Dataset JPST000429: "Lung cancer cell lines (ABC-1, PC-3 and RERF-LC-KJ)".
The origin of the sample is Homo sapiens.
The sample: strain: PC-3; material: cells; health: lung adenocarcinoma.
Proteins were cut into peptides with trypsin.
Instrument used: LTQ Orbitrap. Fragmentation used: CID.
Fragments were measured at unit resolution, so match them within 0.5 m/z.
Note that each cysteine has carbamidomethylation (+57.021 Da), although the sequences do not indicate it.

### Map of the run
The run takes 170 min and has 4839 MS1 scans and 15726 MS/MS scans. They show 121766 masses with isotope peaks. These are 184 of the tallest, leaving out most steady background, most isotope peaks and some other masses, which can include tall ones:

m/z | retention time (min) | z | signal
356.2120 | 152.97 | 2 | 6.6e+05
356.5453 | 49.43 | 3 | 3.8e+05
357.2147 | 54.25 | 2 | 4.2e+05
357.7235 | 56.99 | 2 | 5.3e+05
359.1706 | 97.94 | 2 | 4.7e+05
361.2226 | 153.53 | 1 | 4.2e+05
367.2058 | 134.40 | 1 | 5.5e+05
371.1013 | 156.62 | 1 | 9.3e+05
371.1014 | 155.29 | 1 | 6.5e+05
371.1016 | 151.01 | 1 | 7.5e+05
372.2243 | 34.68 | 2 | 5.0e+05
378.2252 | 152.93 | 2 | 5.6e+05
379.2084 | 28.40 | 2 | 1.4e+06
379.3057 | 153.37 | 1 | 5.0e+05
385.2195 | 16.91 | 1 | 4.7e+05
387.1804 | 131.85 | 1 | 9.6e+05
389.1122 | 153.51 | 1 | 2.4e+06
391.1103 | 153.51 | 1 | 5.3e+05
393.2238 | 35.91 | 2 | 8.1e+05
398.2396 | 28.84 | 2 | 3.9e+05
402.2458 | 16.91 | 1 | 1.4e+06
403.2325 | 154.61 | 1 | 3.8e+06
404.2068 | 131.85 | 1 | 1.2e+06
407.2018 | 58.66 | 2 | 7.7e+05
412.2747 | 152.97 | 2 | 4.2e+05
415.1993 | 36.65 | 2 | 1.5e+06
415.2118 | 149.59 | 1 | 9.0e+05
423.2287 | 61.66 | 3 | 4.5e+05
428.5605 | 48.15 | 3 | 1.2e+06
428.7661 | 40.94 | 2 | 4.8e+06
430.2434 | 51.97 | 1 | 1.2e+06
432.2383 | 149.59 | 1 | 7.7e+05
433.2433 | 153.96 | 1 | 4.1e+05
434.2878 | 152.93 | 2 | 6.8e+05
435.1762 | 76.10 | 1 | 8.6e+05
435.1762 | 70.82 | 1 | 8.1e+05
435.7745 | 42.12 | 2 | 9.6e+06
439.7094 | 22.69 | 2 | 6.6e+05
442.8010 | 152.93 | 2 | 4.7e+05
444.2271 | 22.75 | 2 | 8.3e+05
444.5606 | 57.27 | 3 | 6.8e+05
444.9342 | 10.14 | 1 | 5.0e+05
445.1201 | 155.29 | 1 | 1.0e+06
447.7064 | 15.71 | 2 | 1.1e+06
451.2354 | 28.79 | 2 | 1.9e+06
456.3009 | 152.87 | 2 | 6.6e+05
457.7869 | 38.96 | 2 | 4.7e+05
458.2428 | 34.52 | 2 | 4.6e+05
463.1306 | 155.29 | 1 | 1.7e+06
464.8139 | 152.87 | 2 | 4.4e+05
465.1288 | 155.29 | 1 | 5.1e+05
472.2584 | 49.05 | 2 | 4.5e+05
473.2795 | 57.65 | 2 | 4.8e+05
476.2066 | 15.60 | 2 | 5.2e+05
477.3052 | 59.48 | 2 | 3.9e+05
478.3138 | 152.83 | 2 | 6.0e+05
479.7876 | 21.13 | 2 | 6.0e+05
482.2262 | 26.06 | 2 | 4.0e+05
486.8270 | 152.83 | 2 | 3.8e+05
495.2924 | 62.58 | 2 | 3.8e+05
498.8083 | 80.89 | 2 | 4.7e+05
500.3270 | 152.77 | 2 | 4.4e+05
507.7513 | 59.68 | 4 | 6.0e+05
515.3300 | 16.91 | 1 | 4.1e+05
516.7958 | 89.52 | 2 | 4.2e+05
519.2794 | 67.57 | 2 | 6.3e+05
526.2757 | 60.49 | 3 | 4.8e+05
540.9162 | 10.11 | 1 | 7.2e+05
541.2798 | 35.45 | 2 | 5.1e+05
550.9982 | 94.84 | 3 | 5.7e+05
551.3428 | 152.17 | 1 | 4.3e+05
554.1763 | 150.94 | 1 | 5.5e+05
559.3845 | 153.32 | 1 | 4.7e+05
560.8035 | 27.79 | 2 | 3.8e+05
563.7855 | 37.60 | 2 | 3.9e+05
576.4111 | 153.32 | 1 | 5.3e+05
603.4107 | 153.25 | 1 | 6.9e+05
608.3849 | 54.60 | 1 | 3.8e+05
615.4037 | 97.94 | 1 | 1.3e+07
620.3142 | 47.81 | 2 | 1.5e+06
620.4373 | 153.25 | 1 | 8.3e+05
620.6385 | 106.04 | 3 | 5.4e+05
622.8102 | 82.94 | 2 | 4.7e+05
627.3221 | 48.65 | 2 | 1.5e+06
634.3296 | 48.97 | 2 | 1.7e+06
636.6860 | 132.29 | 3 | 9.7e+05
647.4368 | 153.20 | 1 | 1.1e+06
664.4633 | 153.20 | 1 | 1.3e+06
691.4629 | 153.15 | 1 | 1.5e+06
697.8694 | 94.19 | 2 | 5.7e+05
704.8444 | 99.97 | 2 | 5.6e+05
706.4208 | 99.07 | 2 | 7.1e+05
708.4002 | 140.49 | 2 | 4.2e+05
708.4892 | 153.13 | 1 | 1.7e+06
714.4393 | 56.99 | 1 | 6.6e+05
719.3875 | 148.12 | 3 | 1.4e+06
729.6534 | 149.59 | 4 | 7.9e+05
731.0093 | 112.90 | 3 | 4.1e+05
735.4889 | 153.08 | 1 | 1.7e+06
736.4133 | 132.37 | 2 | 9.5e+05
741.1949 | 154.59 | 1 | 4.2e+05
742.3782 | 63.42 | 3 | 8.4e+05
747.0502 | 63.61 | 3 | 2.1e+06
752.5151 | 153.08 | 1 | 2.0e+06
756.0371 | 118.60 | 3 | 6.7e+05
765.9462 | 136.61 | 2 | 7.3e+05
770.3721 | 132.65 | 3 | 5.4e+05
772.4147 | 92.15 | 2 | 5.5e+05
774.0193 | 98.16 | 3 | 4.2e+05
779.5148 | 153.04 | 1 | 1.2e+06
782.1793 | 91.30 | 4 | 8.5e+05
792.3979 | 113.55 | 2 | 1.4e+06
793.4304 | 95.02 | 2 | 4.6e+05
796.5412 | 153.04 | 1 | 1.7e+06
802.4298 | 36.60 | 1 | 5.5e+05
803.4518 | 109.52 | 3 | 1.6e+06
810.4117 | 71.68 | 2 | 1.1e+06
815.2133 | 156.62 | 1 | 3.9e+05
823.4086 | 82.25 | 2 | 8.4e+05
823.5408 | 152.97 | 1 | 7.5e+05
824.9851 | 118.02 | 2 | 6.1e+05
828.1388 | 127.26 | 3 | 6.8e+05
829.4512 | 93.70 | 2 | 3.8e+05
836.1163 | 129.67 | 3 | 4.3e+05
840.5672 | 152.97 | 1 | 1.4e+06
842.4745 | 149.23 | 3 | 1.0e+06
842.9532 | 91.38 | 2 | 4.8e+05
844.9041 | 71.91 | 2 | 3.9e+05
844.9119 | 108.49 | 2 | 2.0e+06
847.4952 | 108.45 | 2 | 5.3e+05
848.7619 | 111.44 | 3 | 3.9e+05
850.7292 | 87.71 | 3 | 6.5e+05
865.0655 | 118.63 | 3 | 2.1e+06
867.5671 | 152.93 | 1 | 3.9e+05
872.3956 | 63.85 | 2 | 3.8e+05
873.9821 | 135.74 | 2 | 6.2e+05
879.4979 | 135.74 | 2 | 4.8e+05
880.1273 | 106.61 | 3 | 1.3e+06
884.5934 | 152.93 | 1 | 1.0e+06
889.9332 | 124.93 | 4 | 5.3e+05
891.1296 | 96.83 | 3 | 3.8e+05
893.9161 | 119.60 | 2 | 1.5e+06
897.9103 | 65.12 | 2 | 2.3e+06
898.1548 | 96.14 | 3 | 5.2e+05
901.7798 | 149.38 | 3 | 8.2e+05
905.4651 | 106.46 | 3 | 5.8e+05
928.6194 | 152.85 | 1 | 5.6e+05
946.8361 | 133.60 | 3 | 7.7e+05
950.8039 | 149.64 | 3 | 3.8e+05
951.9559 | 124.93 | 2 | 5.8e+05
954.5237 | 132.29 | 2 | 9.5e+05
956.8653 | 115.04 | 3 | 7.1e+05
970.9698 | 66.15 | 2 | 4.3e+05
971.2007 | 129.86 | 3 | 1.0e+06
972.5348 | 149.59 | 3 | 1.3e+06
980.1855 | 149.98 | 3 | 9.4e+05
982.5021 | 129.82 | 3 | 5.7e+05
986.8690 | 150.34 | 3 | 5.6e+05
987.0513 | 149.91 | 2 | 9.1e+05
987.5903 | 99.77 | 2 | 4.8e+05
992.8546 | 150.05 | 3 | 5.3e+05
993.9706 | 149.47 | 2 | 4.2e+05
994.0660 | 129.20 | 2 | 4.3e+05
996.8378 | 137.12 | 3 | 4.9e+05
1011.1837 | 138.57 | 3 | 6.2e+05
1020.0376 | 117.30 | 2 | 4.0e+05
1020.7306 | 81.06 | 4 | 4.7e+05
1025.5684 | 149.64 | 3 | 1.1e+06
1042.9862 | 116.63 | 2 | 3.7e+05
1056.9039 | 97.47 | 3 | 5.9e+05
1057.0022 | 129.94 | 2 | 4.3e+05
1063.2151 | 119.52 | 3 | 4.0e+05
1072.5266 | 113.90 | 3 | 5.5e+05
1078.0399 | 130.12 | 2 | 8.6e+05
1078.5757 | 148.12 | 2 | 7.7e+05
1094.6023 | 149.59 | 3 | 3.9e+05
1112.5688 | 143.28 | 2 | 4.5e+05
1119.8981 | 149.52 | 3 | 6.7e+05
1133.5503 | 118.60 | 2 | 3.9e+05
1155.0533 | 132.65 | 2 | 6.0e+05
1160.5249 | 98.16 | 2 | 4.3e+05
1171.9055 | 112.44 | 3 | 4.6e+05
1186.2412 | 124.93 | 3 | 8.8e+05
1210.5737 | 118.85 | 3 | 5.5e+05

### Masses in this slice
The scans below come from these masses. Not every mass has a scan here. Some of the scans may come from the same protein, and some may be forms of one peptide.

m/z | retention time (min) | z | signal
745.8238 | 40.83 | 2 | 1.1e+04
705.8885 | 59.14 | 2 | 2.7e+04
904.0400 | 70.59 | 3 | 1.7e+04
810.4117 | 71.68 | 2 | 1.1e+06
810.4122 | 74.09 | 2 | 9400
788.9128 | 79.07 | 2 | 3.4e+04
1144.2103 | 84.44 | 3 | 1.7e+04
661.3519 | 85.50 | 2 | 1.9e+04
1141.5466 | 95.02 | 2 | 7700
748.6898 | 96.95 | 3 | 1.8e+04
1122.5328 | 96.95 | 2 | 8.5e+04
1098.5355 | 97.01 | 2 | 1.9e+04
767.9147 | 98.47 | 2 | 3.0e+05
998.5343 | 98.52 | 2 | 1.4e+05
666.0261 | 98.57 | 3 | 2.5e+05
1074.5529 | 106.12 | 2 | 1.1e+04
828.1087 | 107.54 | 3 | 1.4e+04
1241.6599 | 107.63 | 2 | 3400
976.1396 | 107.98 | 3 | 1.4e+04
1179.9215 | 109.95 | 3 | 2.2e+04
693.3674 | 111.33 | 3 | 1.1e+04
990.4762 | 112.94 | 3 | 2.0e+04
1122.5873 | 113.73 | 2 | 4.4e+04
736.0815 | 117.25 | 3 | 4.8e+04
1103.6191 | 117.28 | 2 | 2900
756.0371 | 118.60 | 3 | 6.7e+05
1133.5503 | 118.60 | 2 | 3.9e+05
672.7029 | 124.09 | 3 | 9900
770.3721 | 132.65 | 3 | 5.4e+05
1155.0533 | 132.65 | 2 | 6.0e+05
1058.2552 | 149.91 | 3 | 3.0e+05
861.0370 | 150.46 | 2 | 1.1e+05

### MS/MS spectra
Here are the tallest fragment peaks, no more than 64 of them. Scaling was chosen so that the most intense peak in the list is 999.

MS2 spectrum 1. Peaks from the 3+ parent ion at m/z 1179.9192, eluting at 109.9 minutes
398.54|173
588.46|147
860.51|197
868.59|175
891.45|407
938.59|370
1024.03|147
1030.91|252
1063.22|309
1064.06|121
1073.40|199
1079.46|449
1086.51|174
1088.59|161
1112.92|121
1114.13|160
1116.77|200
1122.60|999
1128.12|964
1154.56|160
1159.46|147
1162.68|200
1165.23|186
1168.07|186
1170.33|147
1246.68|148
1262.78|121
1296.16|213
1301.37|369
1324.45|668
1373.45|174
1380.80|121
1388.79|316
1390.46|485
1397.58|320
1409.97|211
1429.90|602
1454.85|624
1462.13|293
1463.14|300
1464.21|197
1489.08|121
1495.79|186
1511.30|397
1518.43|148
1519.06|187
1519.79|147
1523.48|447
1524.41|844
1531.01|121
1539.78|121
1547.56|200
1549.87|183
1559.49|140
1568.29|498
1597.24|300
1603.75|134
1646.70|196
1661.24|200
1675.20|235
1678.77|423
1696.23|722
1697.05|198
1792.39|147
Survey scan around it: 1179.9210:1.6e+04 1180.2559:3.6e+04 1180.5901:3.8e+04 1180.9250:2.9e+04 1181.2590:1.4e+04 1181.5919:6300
Sequences that fit:
#1 [Carbamyl]-LFVGGLNFNTDEQALEDHFSSFGPISEVVVVK (0.35)
Ions assigned: y_31+++ at 1128.12, b_31++ at 1696.23, y_24++ at 1324.45, y_26++ at 1454.85, y_29++ at 1568.29, b_25++ at 1390.46, b_8+ at 891.45, y_27++ at 1511.30, y_17++ at 938.59, y_25++ at 1397.58, b_29++ at 1597.24, y_19++ at 1030.91, b_28++ at 1547.56, b_30++ at 1646.70, b_14+ at 1549.87, b_10-H2O+ at 1088.59, y_21++ at 1159.46, y_29-H2O++ at 1559.49, y_28++ at 1539.78

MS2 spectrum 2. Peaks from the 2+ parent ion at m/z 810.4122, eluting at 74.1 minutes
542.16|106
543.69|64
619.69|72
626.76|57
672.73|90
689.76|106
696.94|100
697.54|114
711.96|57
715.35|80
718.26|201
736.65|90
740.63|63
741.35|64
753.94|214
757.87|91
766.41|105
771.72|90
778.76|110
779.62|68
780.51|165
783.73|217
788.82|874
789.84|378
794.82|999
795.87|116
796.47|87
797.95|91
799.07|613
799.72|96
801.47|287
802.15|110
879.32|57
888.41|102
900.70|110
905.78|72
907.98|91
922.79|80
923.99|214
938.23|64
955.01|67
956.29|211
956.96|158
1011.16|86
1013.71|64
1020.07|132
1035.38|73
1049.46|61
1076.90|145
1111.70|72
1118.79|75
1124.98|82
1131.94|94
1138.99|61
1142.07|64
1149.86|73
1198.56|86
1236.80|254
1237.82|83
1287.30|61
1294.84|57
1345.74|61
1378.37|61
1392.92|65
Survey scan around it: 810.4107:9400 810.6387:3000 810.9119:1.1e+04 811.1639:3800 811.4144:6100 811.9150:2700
Sequences that fit:
#1 [Carbamyl]-ALGVSNFSHFQIEK (0.35)
Ions assigned: y_10+ at 1236.80, y_7+ at 888.41, y_12++ at 696.94, y_10+ iso1 at 1237.82, b_7-NH3+ at 715.35, y_8+ at 1035.38, y_12+ at 1392.92

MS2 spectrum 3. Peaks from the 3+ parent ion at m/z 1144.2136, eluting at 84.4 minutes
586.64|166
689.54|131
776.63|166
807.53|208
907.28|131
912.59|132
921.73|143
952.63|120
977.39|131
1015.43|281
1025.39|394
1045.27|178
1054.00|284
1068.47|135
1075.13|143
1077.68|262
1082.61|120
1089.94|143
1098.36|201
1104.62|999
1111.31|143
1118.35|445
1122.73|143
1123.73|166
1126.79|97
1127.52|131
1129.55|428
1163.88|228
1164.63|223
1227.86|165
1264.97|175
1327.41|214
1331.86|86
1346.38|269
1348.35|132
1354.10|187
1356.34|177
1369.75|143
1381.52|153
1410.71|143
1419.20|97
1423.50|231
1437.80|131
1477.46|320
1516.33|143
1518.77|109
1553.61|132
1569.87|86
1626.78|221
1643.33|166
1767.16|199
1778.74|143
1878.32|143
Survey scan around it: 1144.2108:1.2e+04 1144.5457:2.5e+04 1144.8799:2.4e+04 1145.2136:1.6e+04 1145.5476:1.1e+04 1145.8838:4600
Sequences that fit: not identified

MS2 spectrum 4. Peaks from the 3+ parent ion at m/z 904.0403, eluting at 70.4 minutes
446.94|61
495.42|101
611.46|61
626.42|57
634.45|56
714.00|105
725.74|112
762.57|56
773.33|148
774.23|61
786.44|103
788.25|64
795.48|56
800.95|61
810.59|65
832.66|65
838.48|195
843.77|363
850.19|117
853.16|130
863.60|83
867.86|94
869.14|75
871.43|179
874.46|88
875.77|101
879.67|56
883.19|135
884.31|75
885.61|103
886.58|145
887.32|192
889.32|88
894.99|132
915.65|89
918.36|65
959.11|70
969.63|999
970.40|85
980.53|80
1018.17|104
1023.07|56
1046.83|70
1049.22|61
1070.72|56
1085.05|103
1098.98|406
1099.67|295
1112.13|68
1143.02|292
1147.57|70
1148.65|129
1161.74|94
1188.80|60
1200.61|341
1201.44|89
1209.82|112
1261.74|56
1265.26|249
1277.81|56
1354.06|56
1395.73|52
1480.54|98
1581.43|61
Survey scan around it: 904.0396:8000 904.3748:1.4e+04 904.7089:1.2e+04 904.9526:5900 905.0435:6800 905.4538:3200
Sequences that fit:
#1 [Carbamyl]-NLHYFNSDSFASHPNYPYSDEY (0.70)
Ions assigned: b_16++ at 969.63, b_18++ at 1098.98, b_21+++ at 843.77, b_20++ at 1200.61, b_19++ or y_19-H2O++ at 1143.02, b_21++ at 1265.26, y_6+ at 773.33, b_12++ at 714.00, b_17++ at 1018.17, y_13-H2O++ at 786.44, y_9+ at 1147.57, y_7-H2O+ at 918.36, y_6+ iso1 at 774.23, y_13++ at 795.48, y_18++ at 1070.72

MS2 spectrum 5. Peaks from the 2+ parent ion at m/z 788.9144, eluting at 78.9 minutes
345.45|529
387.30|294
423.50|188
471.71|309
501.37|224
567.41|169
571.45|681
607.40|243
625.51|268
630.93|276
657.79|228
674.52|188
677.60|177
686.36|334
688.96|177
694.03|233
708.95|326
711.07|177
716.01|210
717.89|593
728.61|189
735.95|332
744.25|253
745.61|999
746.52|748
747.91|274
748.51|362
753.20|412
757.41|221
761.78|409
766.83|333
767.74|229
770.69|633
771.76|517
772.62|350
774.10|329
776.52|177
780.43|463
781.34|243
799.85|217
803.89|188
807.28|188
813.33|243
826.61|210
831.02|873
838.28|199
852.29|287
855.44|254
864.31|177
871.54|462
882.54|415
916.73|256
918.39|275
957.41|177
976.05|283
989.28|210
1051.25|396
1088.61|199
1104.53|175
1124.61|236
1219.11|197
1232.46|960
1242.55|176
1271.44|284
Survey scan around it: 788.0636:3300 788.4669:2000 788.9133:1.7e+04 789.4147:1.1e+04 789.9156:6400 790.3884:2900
Sequences that fit:
#1 [Carbamyl]-EADLVFISVNTPTK (0.85)
Ions assigned: b_11+ at 1232.46, b_8+ at 918.39, b_7-H2O+ at 813.33

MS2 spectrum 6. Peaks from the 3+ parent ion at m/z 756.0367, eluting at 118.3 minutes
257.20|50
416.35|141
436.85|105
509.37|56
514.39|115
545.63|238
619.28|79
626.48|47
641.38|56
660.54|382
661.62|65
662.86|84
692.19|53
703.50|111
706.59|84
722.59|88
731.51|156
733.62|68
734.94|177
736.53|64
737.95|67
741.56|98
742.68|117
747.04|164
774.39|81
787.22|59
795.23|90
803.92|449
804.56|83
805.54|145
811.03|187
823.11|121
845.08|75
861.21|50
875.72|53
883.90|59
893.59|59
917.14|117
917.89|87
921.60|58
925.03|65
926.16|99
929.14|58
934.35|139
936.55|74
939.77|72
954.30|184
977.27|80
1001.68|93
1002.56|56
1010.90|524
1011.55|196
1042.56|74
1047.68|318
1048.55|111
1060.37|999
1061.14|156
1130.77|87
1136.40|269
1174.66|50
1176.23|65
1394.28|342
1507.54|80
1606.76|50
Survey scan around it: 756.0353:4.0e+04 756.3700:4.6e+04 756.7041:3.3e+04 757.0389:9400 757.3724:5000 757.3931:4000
Sequences that fit:
#1 ATFLDAWEAMEELVDEGLVK (0.99)
Ions assigned: b_19++ at 1060.37, b_18++ at 1010.90, b_14++ at 803.92, y_6+ at 660.54, y_18++ at 1047.68, b_10+ at 1136.40, y_5+ at 545.63, b_17++ at 954.30, y_13++ at 731.51, b_7+ at 805.54, y_4+ at 416.35, b_8+ at 934.35, y_8++ at 436.85, b_16++ at 926.16, y_7-H2O+ at 741.56, y_9+ at 1001.68, b_14-H2O++ at 795.23, y_13-H2O++ at 722.59, y_16++ at 917.89, y_10+ at 1130.77, b_13+ at 1507.54, b_6+ at 619.28, y_6+ iso1 at 661.62, y_9+ iso1 at 1002.56, b_14+ at 1606.76

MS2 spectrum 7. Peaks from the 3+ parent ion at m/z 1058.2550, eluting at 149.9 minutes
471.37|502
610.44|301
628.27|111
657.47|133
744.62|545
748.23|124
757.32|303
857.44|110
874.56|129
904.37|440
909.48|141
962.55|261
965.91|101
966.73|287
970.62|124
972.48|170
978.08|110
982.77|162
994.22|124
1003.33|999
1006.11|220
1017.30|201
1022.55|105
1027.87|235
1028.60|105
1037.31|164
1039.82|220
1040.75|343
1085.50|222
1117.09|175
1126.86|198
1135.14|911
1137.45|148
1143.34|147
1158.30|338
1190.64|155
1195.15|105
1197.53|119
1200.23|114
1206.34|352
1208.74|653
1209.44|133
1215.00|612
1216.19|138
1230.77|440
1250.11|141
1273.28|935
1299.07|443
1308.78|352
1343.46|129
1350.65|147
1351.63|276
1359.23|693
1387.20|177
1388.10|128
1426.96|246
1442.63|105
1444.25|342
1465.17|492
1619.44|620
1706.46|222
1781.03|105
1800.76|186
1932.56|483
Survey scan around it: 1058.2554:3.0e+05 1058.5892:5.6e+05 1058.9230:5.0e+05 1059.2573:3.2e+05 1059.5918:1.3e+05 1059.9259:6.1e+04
Sequences that fit:
#1 [Carbamyl]-IEGLTAEFVNLEFLSLINVGLISVSNLPK (0.90)
Ions assigned: b_9+ at 1003.33, y_23++ at 1273.28, y_21++ at 1135.14, y_25++ at 1359.23, y_22++ at 1208.74, b_22++ at 1215.00, y_7+ at 744.62, y_4+ at 471.37, b_27++ at 1465.17, b_24-H2O++ at 1299.07, b_11+ at 1230.77, b_8+ at 904.37, b_22-H2O++ at 1206.34, y_24++ at 1308.78, y_27++ at 1444.25, b_21++ at 1158.30, b_7+ at 757.32, b_25++ at 1351.63, y_20++ at 1085.50, y_11+ or y_21-NH3++ at 1126.86, y_18++ at 972.48, y_6+ at 657.47, y_9+ at 970.62, b_6+ at 628.27, y_8+ at 857.44, y_19++ at 1028.60

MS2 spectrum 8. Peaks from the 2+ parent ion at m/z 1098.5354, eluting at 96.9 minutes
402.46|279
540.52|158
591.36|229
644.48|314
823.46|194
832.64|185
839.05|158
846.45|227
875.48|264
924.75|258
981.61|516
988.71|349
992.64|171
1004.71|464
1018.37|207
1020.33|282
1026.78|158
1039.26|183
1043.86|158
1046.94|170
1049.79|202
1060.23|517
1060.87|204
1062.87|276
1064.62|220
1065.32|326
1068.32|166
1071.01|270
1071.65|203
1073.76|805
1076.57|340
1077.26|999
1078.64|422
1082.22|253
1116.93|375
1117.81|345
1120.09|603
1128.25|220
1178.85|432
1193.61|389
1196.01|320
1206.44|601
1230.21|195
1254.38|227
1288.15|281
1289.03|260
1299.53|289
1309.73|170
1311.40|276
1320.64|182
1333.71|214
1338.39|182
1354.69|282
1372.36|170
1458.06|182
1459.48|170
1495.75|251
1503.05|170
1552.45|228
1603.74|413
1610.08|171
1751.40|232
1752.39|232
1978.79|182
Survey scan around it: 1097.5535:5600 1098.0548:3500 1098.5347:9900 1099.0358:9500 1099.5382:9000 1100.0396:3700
Sequences that fit:
#1 [Carbamyl]-LLSYASYCIEHGDLELAAK (0.40)
Ions assigned: y_11+ at 1196.01, y_6+ at 644.48, y_4+ at 402.46, b_5+ at 591.36, y_10-H2O+ at 1064.62, b_7-H2O+ at 823.46, y_15++ at 839.05

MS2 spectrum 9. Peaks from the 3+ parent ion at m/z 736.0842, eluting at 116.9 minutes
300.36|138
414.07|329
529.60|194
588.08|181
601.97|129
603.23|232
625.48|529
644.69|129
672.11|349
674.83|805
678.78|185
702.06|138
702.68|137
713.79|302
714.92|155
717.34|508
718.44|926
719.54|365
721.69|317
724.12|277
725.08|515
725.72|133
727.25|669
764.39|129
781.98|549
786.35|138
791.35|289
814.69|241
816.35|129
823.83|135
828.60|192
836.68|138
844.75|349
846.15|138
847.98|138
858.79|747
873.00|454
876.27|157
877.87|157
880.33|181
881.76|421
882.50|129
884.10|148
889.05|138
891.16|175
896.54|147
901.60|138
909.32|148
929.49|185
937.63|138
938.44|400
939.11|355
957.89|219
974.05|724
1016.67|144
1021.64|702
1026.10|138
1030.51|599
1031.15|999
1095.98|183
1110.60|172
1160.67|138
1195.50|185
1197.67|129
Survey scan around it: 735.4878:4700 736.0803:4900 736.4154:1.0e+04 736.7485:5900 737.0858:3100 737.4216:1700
Sequences that fit:
#1 VHAELADVLTEAVVDSILAIK (0.90)
Ions assigned: b_13++ at 674.83, y_8+ at 858.79, b_19++ at 974.05, b_20++ at 1030.51, b_15++ at 781.98, b_12++ at 625.48, b_17++ at 881.76, b_18++ at 938.44, b_6-H2O+ at 603.23, b_18-H2O++ at 929.49

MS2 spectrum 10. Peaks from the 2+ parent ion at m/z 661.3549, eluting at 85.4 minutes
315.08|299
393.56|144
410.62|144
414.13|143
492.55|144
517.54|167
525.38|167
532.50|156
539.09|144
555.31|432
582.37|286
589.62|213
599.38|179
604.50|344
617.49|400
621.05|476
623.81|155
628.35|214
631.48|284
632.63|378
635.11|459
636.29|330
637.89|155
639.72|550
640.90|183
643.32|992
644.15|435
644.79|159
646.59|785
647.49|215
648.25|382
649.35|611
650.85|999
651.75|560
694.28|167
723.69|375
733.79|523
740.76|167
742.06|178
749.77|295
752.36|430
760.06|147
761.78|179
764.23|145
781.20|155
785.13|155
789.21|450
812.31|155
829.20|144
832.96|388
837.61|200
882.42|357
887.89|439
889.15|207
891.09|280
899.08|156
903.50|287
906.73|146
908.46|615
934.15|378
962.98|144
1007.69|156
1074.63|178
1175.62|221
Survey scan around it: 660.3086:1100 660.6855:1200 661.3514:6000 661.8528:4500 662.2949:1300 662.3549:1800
Sequences that fit:
#1 [Carbamyl]-TLGVDFIDVATK (0.40)
Ions assigned: y_6+ at 646.59, y_8+ at 908.46, b_7+ at 789.21, b_3+ at 315.08, b_11+ at 1175.62, y_6+ iso1 at 647.49, y_6-H2O+ at 628.35, y_11++ at 589.62, b_10+ at 1074.63, y_9+ at 1007.69, b_4+ at 414.13

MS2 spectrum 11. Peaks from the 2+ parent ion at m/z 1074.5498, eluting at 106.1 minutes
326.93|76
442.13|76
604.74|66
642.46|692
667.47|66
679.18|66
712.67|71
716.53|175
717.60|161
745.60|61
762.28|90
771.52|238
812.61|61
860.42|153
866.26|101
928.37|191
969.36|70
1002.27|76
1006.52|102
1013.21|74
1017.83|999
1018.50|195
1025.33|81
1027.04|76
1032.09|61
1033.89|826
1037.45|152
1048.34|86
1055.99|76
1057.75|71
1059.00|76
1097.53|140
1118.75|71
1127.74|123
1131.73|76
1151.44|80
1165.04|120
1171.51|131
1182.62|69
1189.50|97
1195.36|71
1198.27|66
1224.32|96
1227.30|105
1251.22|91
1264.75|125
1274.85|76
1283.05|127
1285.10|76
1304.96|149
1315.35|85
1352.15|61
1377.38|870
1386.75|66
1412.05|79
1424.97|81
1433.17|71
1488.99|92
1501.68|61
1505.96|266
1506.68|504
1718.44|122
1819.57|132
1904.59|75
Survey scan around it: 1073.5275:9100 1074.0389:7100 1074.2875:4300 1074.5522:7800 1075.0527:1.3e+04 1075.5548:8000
Sequences that fit:
#1 [Carbamyl]-FLEVQYLTGGLIEPDTPGR (0.40)
Ions assigned: b_12+ at 1377.38, y_6+ at 642.46, b_13+ at 1506.68, y_7+ at 771.52, b_8+ at 1037.45, b_11+ at 1264.75, y_8-H2O+ at 866.26, b_10+ at 1151.44

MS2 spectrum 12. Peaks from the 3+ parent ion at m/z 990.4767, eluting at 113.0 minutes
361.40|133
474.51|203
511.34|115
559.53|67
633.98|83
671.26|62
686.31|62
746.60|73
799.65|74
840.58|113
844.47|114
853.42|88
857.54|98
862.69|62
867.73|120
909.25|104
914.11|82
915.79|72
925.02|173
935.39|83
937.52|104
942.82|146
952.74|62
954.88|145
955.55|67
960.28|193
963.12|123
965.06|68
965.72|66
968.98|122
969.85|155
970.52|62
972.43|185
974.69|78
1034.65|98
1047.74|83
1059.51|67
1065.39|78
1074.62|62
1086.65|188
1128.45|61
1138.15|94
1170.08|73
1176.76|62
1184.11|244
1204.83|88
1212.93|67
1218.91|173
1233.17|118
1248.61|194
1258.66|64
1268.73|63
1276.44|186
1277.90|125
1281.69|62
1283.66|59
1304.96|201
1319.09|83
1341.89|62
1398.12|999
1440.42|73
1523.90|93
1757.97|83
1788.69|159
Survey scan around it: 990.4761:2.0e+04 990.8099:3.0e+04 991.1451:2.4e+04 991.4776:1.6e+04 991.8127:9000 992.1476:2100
Sequences that fit:
#1 [Carbamyl]-DKEPDVLFVGDSMVQLMQQYEIWR (0.85)
Ions assigned: b_23++ at 1398.12, b_20++ at 1184.11, y_3+ at 474.51, b_21++ or y_9-H2O+ at 1248.61, b_9+ at 1086.65, y_15++ at 942.82, y_2+ at 361.40, y_21++ at 1277.90, b_7+ at 840.58, b_16++ at 909.25, y_9++ at 633.98, y_14++ at 914.11, b_17++ at 974.69, b_17-H2O++ at 965.72, b_11+ at 1258.66, y_21-H2O++ at 1268.73, b_8-NH3+ at 970.52

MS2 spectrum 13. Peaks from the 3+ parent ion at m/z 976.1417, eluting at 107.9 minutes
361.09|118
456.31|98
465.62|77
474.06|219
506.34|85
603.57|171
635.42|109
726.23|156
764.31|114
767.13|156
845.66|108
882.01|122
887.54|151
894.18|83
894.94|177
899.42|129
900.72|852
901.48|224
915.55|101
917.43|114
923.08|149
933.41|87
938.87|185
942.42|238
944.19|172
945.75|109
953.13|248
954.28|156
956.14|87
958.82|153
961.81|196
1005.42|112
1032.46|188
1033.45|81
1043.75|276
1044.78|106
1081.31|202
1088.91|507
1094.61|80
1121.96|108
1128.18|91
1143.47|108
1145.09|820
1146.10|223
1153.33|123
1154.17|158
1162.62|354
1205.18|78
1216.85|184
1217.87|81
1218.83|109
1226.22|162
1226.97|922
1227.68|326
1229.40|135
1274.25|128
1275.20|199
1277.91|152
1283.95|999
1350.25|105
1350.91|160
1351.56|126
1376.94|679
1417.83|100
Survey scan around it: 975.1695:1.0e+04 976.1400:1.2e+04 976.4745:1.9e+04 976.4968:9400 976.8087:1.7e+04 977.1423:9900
Relative to scan 12, the neutral mass is about 43.01 Da lighter. Shared peaks include scan 12's y_21++. Moved by the same mass, divided by the ion's charge: scan 12's b_9+ to 1043.75, b_16++ to 887.54, b_17++ to 953.13, b_20++ to 1162.62, b_23++ to 1376.94.
Sequences that fit:
#1 DKEPDVLFVGDSMVQLMQQYEIWR (0.99)
Ions assigned: b_22++ at 1283.95, b_21++ at 1226.97, b_23++ at 1376.94, b_20++ at 1162.62, b_9+ at 1043.75, b_17++ at 953.13, b_19++ at 1081.31, b_17-H2O++ at 944.19, y_4+ at 603.57, b_14++ at 767.13, y_21++ at 1277.91, b_16++ at 887.54, y_20++ at 1229.40, b_9+ iso1 at 1044.78

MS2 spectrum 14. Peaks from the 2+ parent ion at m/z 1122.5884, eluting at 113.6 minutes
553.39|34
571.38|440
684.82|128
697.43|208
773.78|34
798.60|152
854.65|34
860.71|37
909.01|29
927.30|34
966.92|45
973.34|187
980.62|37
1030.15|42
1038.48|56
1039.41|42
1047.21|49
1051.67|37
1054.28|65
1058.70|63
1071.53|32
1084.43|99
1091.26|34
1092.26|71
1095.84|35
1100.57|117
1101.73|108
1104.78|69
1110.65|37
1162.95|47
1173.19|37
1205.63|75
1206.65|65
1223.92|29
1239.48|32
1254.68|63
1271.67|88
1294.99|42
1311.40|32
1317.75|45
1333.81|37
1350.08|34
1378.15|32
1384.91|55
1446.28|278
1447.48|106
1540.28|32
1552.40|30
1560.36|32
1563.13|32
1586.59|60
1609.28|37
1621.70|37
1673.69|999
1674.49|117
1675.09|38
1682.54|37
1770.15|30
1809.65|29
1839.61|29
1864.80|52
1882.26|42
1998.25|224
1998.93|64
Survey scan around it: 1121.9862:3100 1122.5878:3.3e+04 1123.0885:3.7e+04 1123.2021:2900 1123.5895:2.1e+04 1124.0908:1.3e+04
Sequences that fit:
#1 [Carbamyl]-DVLNLVYLCEALNLPEVAR (0.40)
Ions assigned: b_14+ at 1673.69, y_5+ at 571.38, b_6+ at 697.43, b_8+ at 973.34, y_7+ at 798.60, y_11+ at 1271.67, b_17+ at 1998.93, y_11-NH3+ at 1254.68, y_12+ at 1384.91, b_11+ at 1333.81, y_5-H2O+ at 553.39

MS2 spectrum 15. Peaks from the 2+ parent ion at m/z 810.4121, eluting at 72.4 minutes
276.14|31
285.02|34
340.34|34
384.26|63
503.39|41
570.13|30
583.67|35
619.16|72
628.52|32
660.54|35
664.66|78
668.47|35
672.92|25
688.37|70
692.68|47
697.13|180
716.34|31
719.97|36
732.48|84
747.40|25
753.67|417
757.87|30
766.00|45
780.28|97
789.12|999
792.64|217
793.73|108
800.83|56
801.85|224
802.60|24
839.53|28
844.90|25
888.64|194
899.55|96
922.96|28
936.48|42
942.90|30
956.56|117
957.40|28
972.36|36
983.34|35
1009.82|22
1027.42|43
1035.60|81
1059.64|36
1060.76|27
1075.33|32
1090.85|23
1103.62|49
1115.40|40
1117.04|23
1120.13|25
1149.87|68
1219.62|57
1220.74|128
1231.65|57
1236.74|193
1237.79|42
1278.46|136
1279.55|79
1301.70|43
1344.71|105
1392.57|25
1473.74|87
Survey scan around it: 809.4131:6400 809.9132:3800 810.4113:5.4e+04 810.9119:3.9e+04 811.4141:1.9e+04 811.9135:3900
Sequences that fit:
#1 [Carbamyl]-ALGVSNFSHFQIEK (0.85)
Ions assigned: y_13++ at 753.67, parent-H2O++ at 801.85, y_7+ at 888.64, y_10+ at 1236.74, y_12++ at 697.13, b_9+ at 956.56, b_12+ at 1344.71, b_13+ at 1473.74, b_7+ at 732.48, y_8+ at 1035.60, y_5+ at 664.66, y_9+ at 1149.87, b_4+ at 384.26, y_10-NH3+ at 1219.62, b_11+ at 1231.65, b_10+ at 1103.62, y_10+ iso1 at 1237.79, y_11++ at 668.47, y_2+ at 276.14, b_9+ iso1 at 957.40

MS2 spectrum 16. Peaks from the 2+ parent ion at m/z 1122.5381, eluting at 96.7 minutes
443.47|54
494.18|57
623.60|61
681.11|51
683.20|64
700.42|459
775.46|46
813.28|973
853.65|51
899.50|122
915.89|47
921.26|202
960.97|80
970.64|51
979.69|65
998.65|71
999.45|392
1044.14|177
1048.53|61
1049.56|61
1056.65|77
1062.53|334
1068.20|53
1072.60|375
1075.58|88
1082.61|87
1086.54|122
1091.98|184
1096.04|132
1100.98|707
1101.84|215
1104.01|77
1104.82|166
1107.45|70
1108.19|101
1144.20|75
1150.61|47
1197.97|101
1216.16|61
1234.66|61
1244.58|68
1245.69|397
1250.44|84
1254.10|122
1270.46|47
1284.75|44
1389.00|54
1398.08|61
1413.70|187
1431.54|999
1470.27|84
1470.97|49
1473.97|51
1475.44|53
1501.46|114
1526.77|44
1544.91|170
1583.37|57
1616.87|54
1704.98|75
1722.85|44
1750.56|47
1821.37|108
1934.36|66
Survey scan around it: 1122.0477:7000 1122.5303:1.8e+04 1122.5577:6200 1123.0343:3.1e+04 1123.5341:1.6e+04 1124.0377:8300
Sequences that fit:
#1 [Carbamyl]-GWGDQLIWTQTYEEALYK (0.90)
Ions assigned: y_11+ at 1431.54, b_7+ at 813.28, b_6+ at 700.42, y_10+ at 1245.69, b_8+ at 999.45, y_17++ at 1072.60, y_11-H2O+ at 1413.70, y_12+ at 1544.91, b_9-H2O+ at 1082.61, y_8-H2O+ at 998.65, y_16++ at 979.69, b_6-NH3+ at 683.20, y_4+ at 494.18, y_16-H2O++ at 970.64, y_12-H2O+ at 1526.77, a_14+ at 1722.85

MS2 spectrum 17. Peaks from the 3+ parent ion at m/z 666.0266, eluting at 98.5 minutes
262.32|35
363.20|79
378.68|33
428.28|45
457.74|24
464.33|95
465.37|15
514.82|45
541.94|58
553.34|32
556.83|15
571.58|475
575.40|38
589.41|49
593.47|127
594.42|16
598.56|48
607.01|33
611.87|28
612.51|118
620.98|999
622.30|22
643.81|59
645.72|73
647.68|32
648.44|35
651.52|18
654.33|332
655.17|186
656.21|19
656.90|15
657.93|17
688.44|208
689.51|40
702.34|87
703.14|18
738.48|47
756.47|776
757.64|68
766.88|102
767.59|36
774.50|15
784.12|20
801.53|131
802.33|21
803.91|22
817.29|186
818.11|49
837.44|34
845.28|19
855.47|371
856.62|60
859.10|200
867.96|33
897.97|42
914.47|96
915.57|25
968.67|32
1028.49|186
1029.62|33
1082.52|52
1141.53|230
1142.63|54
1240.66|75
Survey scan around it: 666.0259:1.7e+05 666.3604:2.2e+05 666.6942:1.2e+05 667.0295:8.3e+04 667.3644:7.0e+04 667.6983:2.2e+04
Sequences that fit:
#1 LAEQFVLLNLVYETTDK (0.99)
Ions assigned: b_11++ at 620.98, y_6+ at 756.47, b_10++ at 571.58, y_7+ at 855.47, b_10+ at 1141.53, b_6+ at 688.44, b_15-H2O++ at 859.10, b_14++ at 817.29, b_9+ at 1028.49, b_7+ at 801.53, y_5+ at 593.47, b_13++ at 766.88, b_8+ at 914.47, y_4+ at 464.33, b_12++ at 702.34, y_3+ at 363.20, b_11+ at 1240.66, y_6+ iso1 at 757.64, y_7+ iso1 at 856.62, y_9++ at 541.94, b_10+ iso1 at 1142.63, y_9+ at 1082.52, b_5+ at 589.41, y_10++ at 598.56, y_7++ at 428.28, b_9++ at 514.82, b_6+ iso1 at 689.51, y_5-H2O+ at 575.40, y_2+ at 262.32, y_7-H2O+ at 837.44, b_9+ iso1 at 1029.62, y_6++ at 378.68, b_15++ at 867.96, y_8+ at 968.67, b_8+ iso1 at 915.57, b_8++ at 457.74, b_7+ iso1 at 802.33, y_5+ iso1 at 594.42, y_4+ iso1 at 465.37

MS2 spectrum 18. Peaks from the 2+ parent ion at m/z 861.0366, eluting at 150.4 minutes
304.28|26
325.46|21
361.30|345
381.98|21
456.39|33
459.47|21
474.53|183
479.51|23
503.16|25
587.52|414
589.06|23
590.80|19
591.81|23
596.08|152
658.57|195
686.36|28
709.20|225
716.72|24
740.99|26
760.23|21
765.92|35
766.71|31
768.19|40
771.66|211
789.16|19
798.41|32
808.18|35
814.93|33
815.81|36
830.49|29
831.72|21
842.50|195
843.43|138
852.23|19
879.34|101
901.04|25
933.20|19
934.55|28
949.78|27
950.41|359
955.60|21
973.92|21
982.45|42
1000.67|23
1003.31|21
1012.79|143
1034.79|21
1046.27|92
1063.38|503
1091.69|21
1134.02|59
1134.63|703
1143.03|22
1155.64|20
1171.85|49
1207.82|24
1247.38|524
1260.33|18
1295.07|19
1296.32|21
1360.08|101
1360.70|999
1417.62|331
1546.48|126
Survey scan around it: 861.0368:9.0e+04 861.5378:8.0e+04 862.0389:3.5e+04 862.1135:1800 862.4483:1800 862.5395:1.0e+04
Sequences that fit:
#1 [Carbamyl]-LVAVGLLGIALALLGER (0.90)
Ions assigned: b_14+ at 1360.70, b_12+ at 1134.63, b_13+ at 1247.38, b_11+ at 1063.38, y_5+ at 587.52, b_10+ at 950.41, y_3+ at 361.30, b_15+ at 1417.62, b_7+ at 709.20, y_8+ at 842.50, b_6+ at 596.08, y_10+ at 1012.79, b_9+ at 879.34, y_9+ at 955.60

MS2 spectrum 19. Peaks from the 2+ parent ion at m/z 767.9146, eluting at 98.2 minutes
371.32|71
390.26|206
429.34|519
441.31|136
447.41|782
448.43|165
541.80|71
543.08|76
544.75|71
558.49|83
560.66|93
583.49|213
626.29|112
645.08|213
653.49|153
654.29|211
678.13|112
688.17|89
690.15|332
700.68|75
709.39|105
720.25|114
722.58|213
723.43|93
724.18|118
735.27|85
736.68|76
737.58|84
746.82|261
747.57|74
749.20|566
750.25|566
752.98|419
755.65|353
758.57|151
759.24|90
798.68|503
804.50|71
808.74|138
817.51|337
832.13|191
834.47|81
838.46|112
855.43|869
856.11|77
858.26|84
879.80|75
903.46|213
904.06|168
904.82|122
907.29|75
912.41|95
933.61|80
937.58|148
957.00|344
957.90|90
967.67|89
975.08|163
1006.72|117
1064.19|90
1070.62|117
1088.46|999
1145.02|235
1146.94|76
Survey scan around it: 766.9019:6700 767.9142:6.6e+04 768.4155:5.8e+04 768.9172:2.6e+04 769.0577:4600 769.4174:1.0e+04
Sequences that fit:
#1 [Carbamyl]-DIVLVAYSALGSQR (0.85)
Ions assigned: b_10+ at 1088.46, y_4+ at 447.41, b_7+ at 817.51, b_5+ at 583.49, b_6+ at 654.29, y_3+ at 390.26, y_4+ iso1 at 448.43, y_8++ at 441.31, b_10-H2O+ at 1070.62, a_6+ at 626.29, b_3+ at 371.32

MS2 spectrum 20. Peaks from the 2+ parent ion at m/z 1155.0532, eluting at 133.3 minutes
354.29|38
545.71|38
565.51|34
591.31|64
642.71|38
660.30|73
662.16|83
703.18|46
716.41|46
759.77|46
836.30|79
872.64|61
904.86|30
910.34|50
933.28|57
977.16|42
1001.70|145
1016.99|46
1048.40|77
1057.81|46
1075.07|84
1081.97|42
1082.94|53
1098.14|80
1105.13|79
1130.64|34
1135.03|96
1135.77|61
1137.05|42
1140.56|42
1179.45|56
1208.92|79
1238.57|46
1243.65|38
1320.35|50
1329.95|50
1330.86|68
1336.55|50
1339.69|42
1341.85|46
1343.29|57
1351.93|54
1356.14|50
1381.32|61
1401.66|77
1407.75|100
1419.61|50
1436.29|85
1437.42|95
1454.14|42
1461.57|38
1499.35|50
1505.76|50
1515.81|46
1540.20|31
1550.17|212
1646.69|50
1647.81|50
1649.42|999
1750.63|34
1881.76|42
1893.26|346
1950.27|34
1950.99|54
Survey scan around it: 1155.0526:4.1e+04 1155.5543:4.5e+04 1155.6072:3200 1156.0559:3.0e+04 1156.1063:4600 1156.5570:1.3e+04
Against scan 6, this peptide measures about 43.00 Da heavier. The peaks in common include scan 6's y_6+, y_9+ and y_10+. Moved by the same mass: scan 6's b_6+ to 662.16, b_10+ to 1179.45, b_14+ to 1649.42.
Sequences that fit:
#1 [Carbamyl]-ATFLDAWEAMEELVDEGLVK (0.90)
Ions assigned: b_14+ at 1649.42, y_9+ at 1001.70, b_12+ at 1437.42, b_6+ at 662.16, y_19++ at 1098.14, b_9+ at 1048.40, y_6+ at 660.30, b_5+ at 591.31, y_8+ at 872.64, b_10+ at 1179.45, b_12-H2O+ at 1419.61, y_11-H2O+ at 1243.65, y_13+ at 1461.57, y_10+ at 1130.64

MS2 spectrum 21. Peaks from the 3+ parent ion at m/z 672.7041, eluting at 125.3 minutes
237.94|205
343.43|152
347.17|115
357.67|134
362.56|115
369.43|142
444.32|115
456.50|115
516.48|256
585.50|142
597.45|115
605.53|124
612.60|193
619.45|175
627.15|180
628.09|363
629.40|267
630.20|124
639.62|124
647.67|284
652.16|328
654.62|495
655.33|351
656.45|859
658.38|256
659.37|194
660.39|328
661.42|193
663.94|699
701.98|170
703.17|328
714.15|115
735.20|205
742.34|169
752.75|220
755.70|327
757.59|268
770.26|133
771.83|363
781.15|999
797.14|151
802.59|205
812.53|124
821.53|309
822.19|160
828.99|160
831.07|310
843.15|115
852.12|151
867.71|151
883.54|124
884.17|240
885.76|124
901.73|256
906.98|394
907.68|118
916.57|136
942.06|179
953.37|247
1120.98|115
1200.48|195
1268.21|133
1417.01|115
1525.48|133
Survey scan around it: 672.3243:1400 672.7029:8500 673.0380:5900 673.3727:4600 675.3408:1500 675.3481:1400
Sequences that fit:
#1 [Carbamyl]-ITVVGVGQVGMACAISILGK (0.35)
Ions assigned: y_16++ at 781.15, b_18++ at 906.98, y_14++ at 703.17, y_17-H2O++ at 821.53, b_13++ at 658.38, b_10+ at 953.37, y_15++ at 752.75

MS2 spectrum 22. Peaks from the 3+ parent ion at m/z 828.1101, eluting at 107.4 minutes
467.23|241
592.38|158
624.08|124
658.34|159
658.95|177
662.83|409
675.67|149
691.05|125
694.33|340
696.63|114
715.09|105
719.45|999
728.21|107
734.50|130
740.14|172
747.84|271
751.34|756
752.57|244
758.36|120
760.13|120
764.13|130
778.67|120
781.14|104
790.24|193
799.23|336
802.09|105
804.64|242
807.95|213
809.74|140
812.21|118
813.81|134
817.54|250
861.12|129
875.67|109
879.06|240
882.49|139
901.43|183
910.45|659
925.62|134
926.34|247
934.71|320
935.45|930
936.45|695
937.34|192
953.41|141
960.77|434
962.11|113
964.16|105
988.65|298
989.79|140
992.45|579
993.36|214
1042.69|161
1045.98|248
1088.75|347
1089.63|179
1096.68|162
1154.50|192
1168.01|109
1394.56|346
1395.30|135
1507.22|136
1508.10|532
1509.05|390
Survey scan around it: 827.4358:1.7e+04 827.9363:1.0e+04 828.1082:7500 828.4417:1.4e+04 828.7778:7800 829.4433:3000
Sequences that fit:
#1 [Carbamyl]-QLLHSCTVIATNILLVDEIMR (0.85)
Ions assigned: y_13++ at 751.34, b_16++ at 910.45, y_12++ at 694.33, y_8+ at 988.65, b_13++ at 747.84, b_14++ at 804.64, b_20++ at 1154.50, y_11++ at 658.95, y_8+ iso1 at 989.79, b_15++ at 861.12, y_7+ at 875.67

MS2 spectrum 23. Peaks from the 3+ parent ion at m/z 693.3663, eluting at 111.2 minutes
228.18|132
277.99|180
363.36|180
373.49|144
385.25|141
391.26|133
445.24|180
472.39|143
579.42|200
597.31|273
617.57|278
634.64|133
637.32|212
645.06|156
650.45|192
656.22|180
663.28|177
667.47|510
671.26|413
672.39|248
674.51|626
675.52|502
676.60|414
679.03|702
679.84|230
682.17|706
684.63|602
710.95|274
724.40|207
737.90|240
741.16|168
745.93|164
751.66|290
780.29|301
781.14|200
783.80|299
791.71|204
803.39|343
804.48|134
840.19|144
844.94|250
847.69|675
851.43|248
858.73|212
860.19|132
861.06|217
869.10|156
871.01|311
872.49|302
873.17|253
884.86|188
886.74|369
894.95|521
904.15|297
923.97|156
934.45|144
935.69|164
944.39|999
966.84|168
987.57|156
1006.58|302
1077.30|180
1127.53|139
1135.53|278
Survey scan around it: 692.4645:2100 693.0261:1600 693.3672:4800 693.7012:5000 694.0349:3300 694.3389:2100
Sequences that fit: not identified

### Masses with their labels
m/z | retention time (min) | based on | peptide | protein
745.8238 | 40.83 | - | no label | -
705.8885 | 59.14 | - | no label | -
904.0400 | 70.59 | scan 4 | [Carbamyl]-NLHYFNSDSFASHPNYPYSDEY (uncertain) | AKR1C3, if the peptide is right
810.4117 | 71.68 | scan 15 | [Carbamyl]-ALGVSNFSHFQIEK | AKR1B10
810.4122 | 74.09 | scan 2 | [Carbamyl]-ALGVSNFSHFQIEK (only a guess) | AKR1B10, if the peptide is right
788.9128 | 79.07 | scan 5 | [Carbamyl]-EADLVFISVNTPTK | UGDH
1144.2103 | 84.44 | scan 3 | no label | -
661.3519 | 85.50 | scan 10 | [Carbamyl]-TLGVDFIDVATK (only a guess) | CPS1, if the peptide is right
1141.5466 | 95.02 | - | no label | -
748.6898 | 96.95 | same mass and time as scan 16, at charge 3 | [Carbamyl]-GWGDQLIWTQTYEEALYK | AGR2
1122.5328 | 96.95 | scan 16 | [Carbamyl]-GWGDQLIWTQTYEEALYK | AGR2
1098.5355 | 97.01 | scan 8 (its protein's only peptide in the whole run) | [Carbamyl]-LLSYASYCIEHGDLELAAK (only a guess) | IMMT, if the peptide is right (rests on one peptide)
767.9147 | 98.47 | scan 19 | [Carbamyl]-DIVLVAYSALGSQR | AKR1C3 (or a close relative)
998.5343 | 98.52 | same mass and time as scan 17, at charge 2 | LAEQFVLLNLVYETTDK | AGR2
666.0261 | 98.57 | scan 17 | LAEQFVLLNLVYETTDK | AGR2
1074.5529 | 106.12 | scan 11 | [Carbamyl]-FLEVQYLTGGLIEPDTPGR (only a guess) | PLEC, if the peptide is right
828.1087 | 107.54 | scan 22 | [Carbamyl]-QLLHSCTVIATNILLVDEIMR | CCT6A (or a close relative)
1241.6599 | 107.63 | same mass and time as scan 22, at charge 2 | [Carbamyl]-QLLHSCTVIATNILLVDEIMR | CCT6A (or a close relative)
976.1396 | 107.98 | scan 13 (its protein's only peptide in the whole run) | DKEPDVLFVGDSMVQLMQQYEIWR | PAFAH1B2 (rests on one peptide)
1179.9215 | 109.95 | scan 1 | [Carbamyl]-LFVGGLNFNTDEQALEDHFSSFGPISEVVVVK (only a guess) | RBM3, if the peptide is right
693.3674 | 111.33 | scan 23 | no label | -
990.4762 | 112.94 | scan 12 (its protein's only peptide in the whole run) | [Carbamyl]-DKEPDVLFVGDSMVQLMQQYEIWR | PAFAH1B2 (rests on one peptide)
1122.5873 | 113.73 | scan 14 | [Carbamyl]-DVLNLVYLCEALNLPEVAR (only a guess) | UGDH, if the peptide is right
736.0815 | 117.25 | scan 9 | VHAELADVLTEAVVDSILAIK | CCT6A
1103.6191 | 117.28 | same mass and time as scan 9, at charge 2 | VHAELADVLTEAVVDSILAIK | CCT6A
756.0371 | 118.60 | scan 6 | ATFLDAWEAMEELVDEGLVK | AKR1B10
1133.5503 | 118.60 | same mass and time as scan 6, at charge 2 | ATFLDAWEAMEELVDEGLVK | AKR1B10
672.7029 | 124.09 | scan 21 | [Carbamyl]-ITVVGVGQVGMACAISILGK (only a guess) | LDHB, if the peptide is right
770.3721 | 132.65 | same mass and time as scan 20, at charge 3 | [Carbamyl]-ATFLDAWEAMEELVDEGLVK | AKR1B10
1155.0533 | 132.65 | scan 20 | [Carbamyl]-ATFLDAWEAMEELVDEGLVK | AKR1B10
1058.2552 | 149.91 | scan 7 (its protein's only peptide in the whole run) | [Carbamyl]-IEGLTAEFVNLEFLSLINVGLISVSNLPK | ANP32B (rests on one peptide)
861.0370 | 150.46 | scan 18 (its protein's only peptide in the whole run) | [Carbamyl]-LVAVGLLGIALALLGER | PON2 (rests on one peptide)

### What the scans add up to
- Scans 6, 15 and 20: 2 peptides of Aldo-keto reductase family 1 member B10 (AKR1B10, O60218). These scans cover residues 136-169 of its 316 residues. Scan 2 may belong here too.
- Scans 9 and 22: 2 peptides of T-complex protein 1 subunit zeta (CCT6A, P40227). These scans cover residues 160-180 and 503-523 of its 531 residues. 1 of the peptides could also come from a close relative.
- Scans 16 and 17: 2 peptides of Anterior gradient protein 2 homolog (AGR2, O95994). These scans cover residues 47-64 and 100-116 of its 175 residues.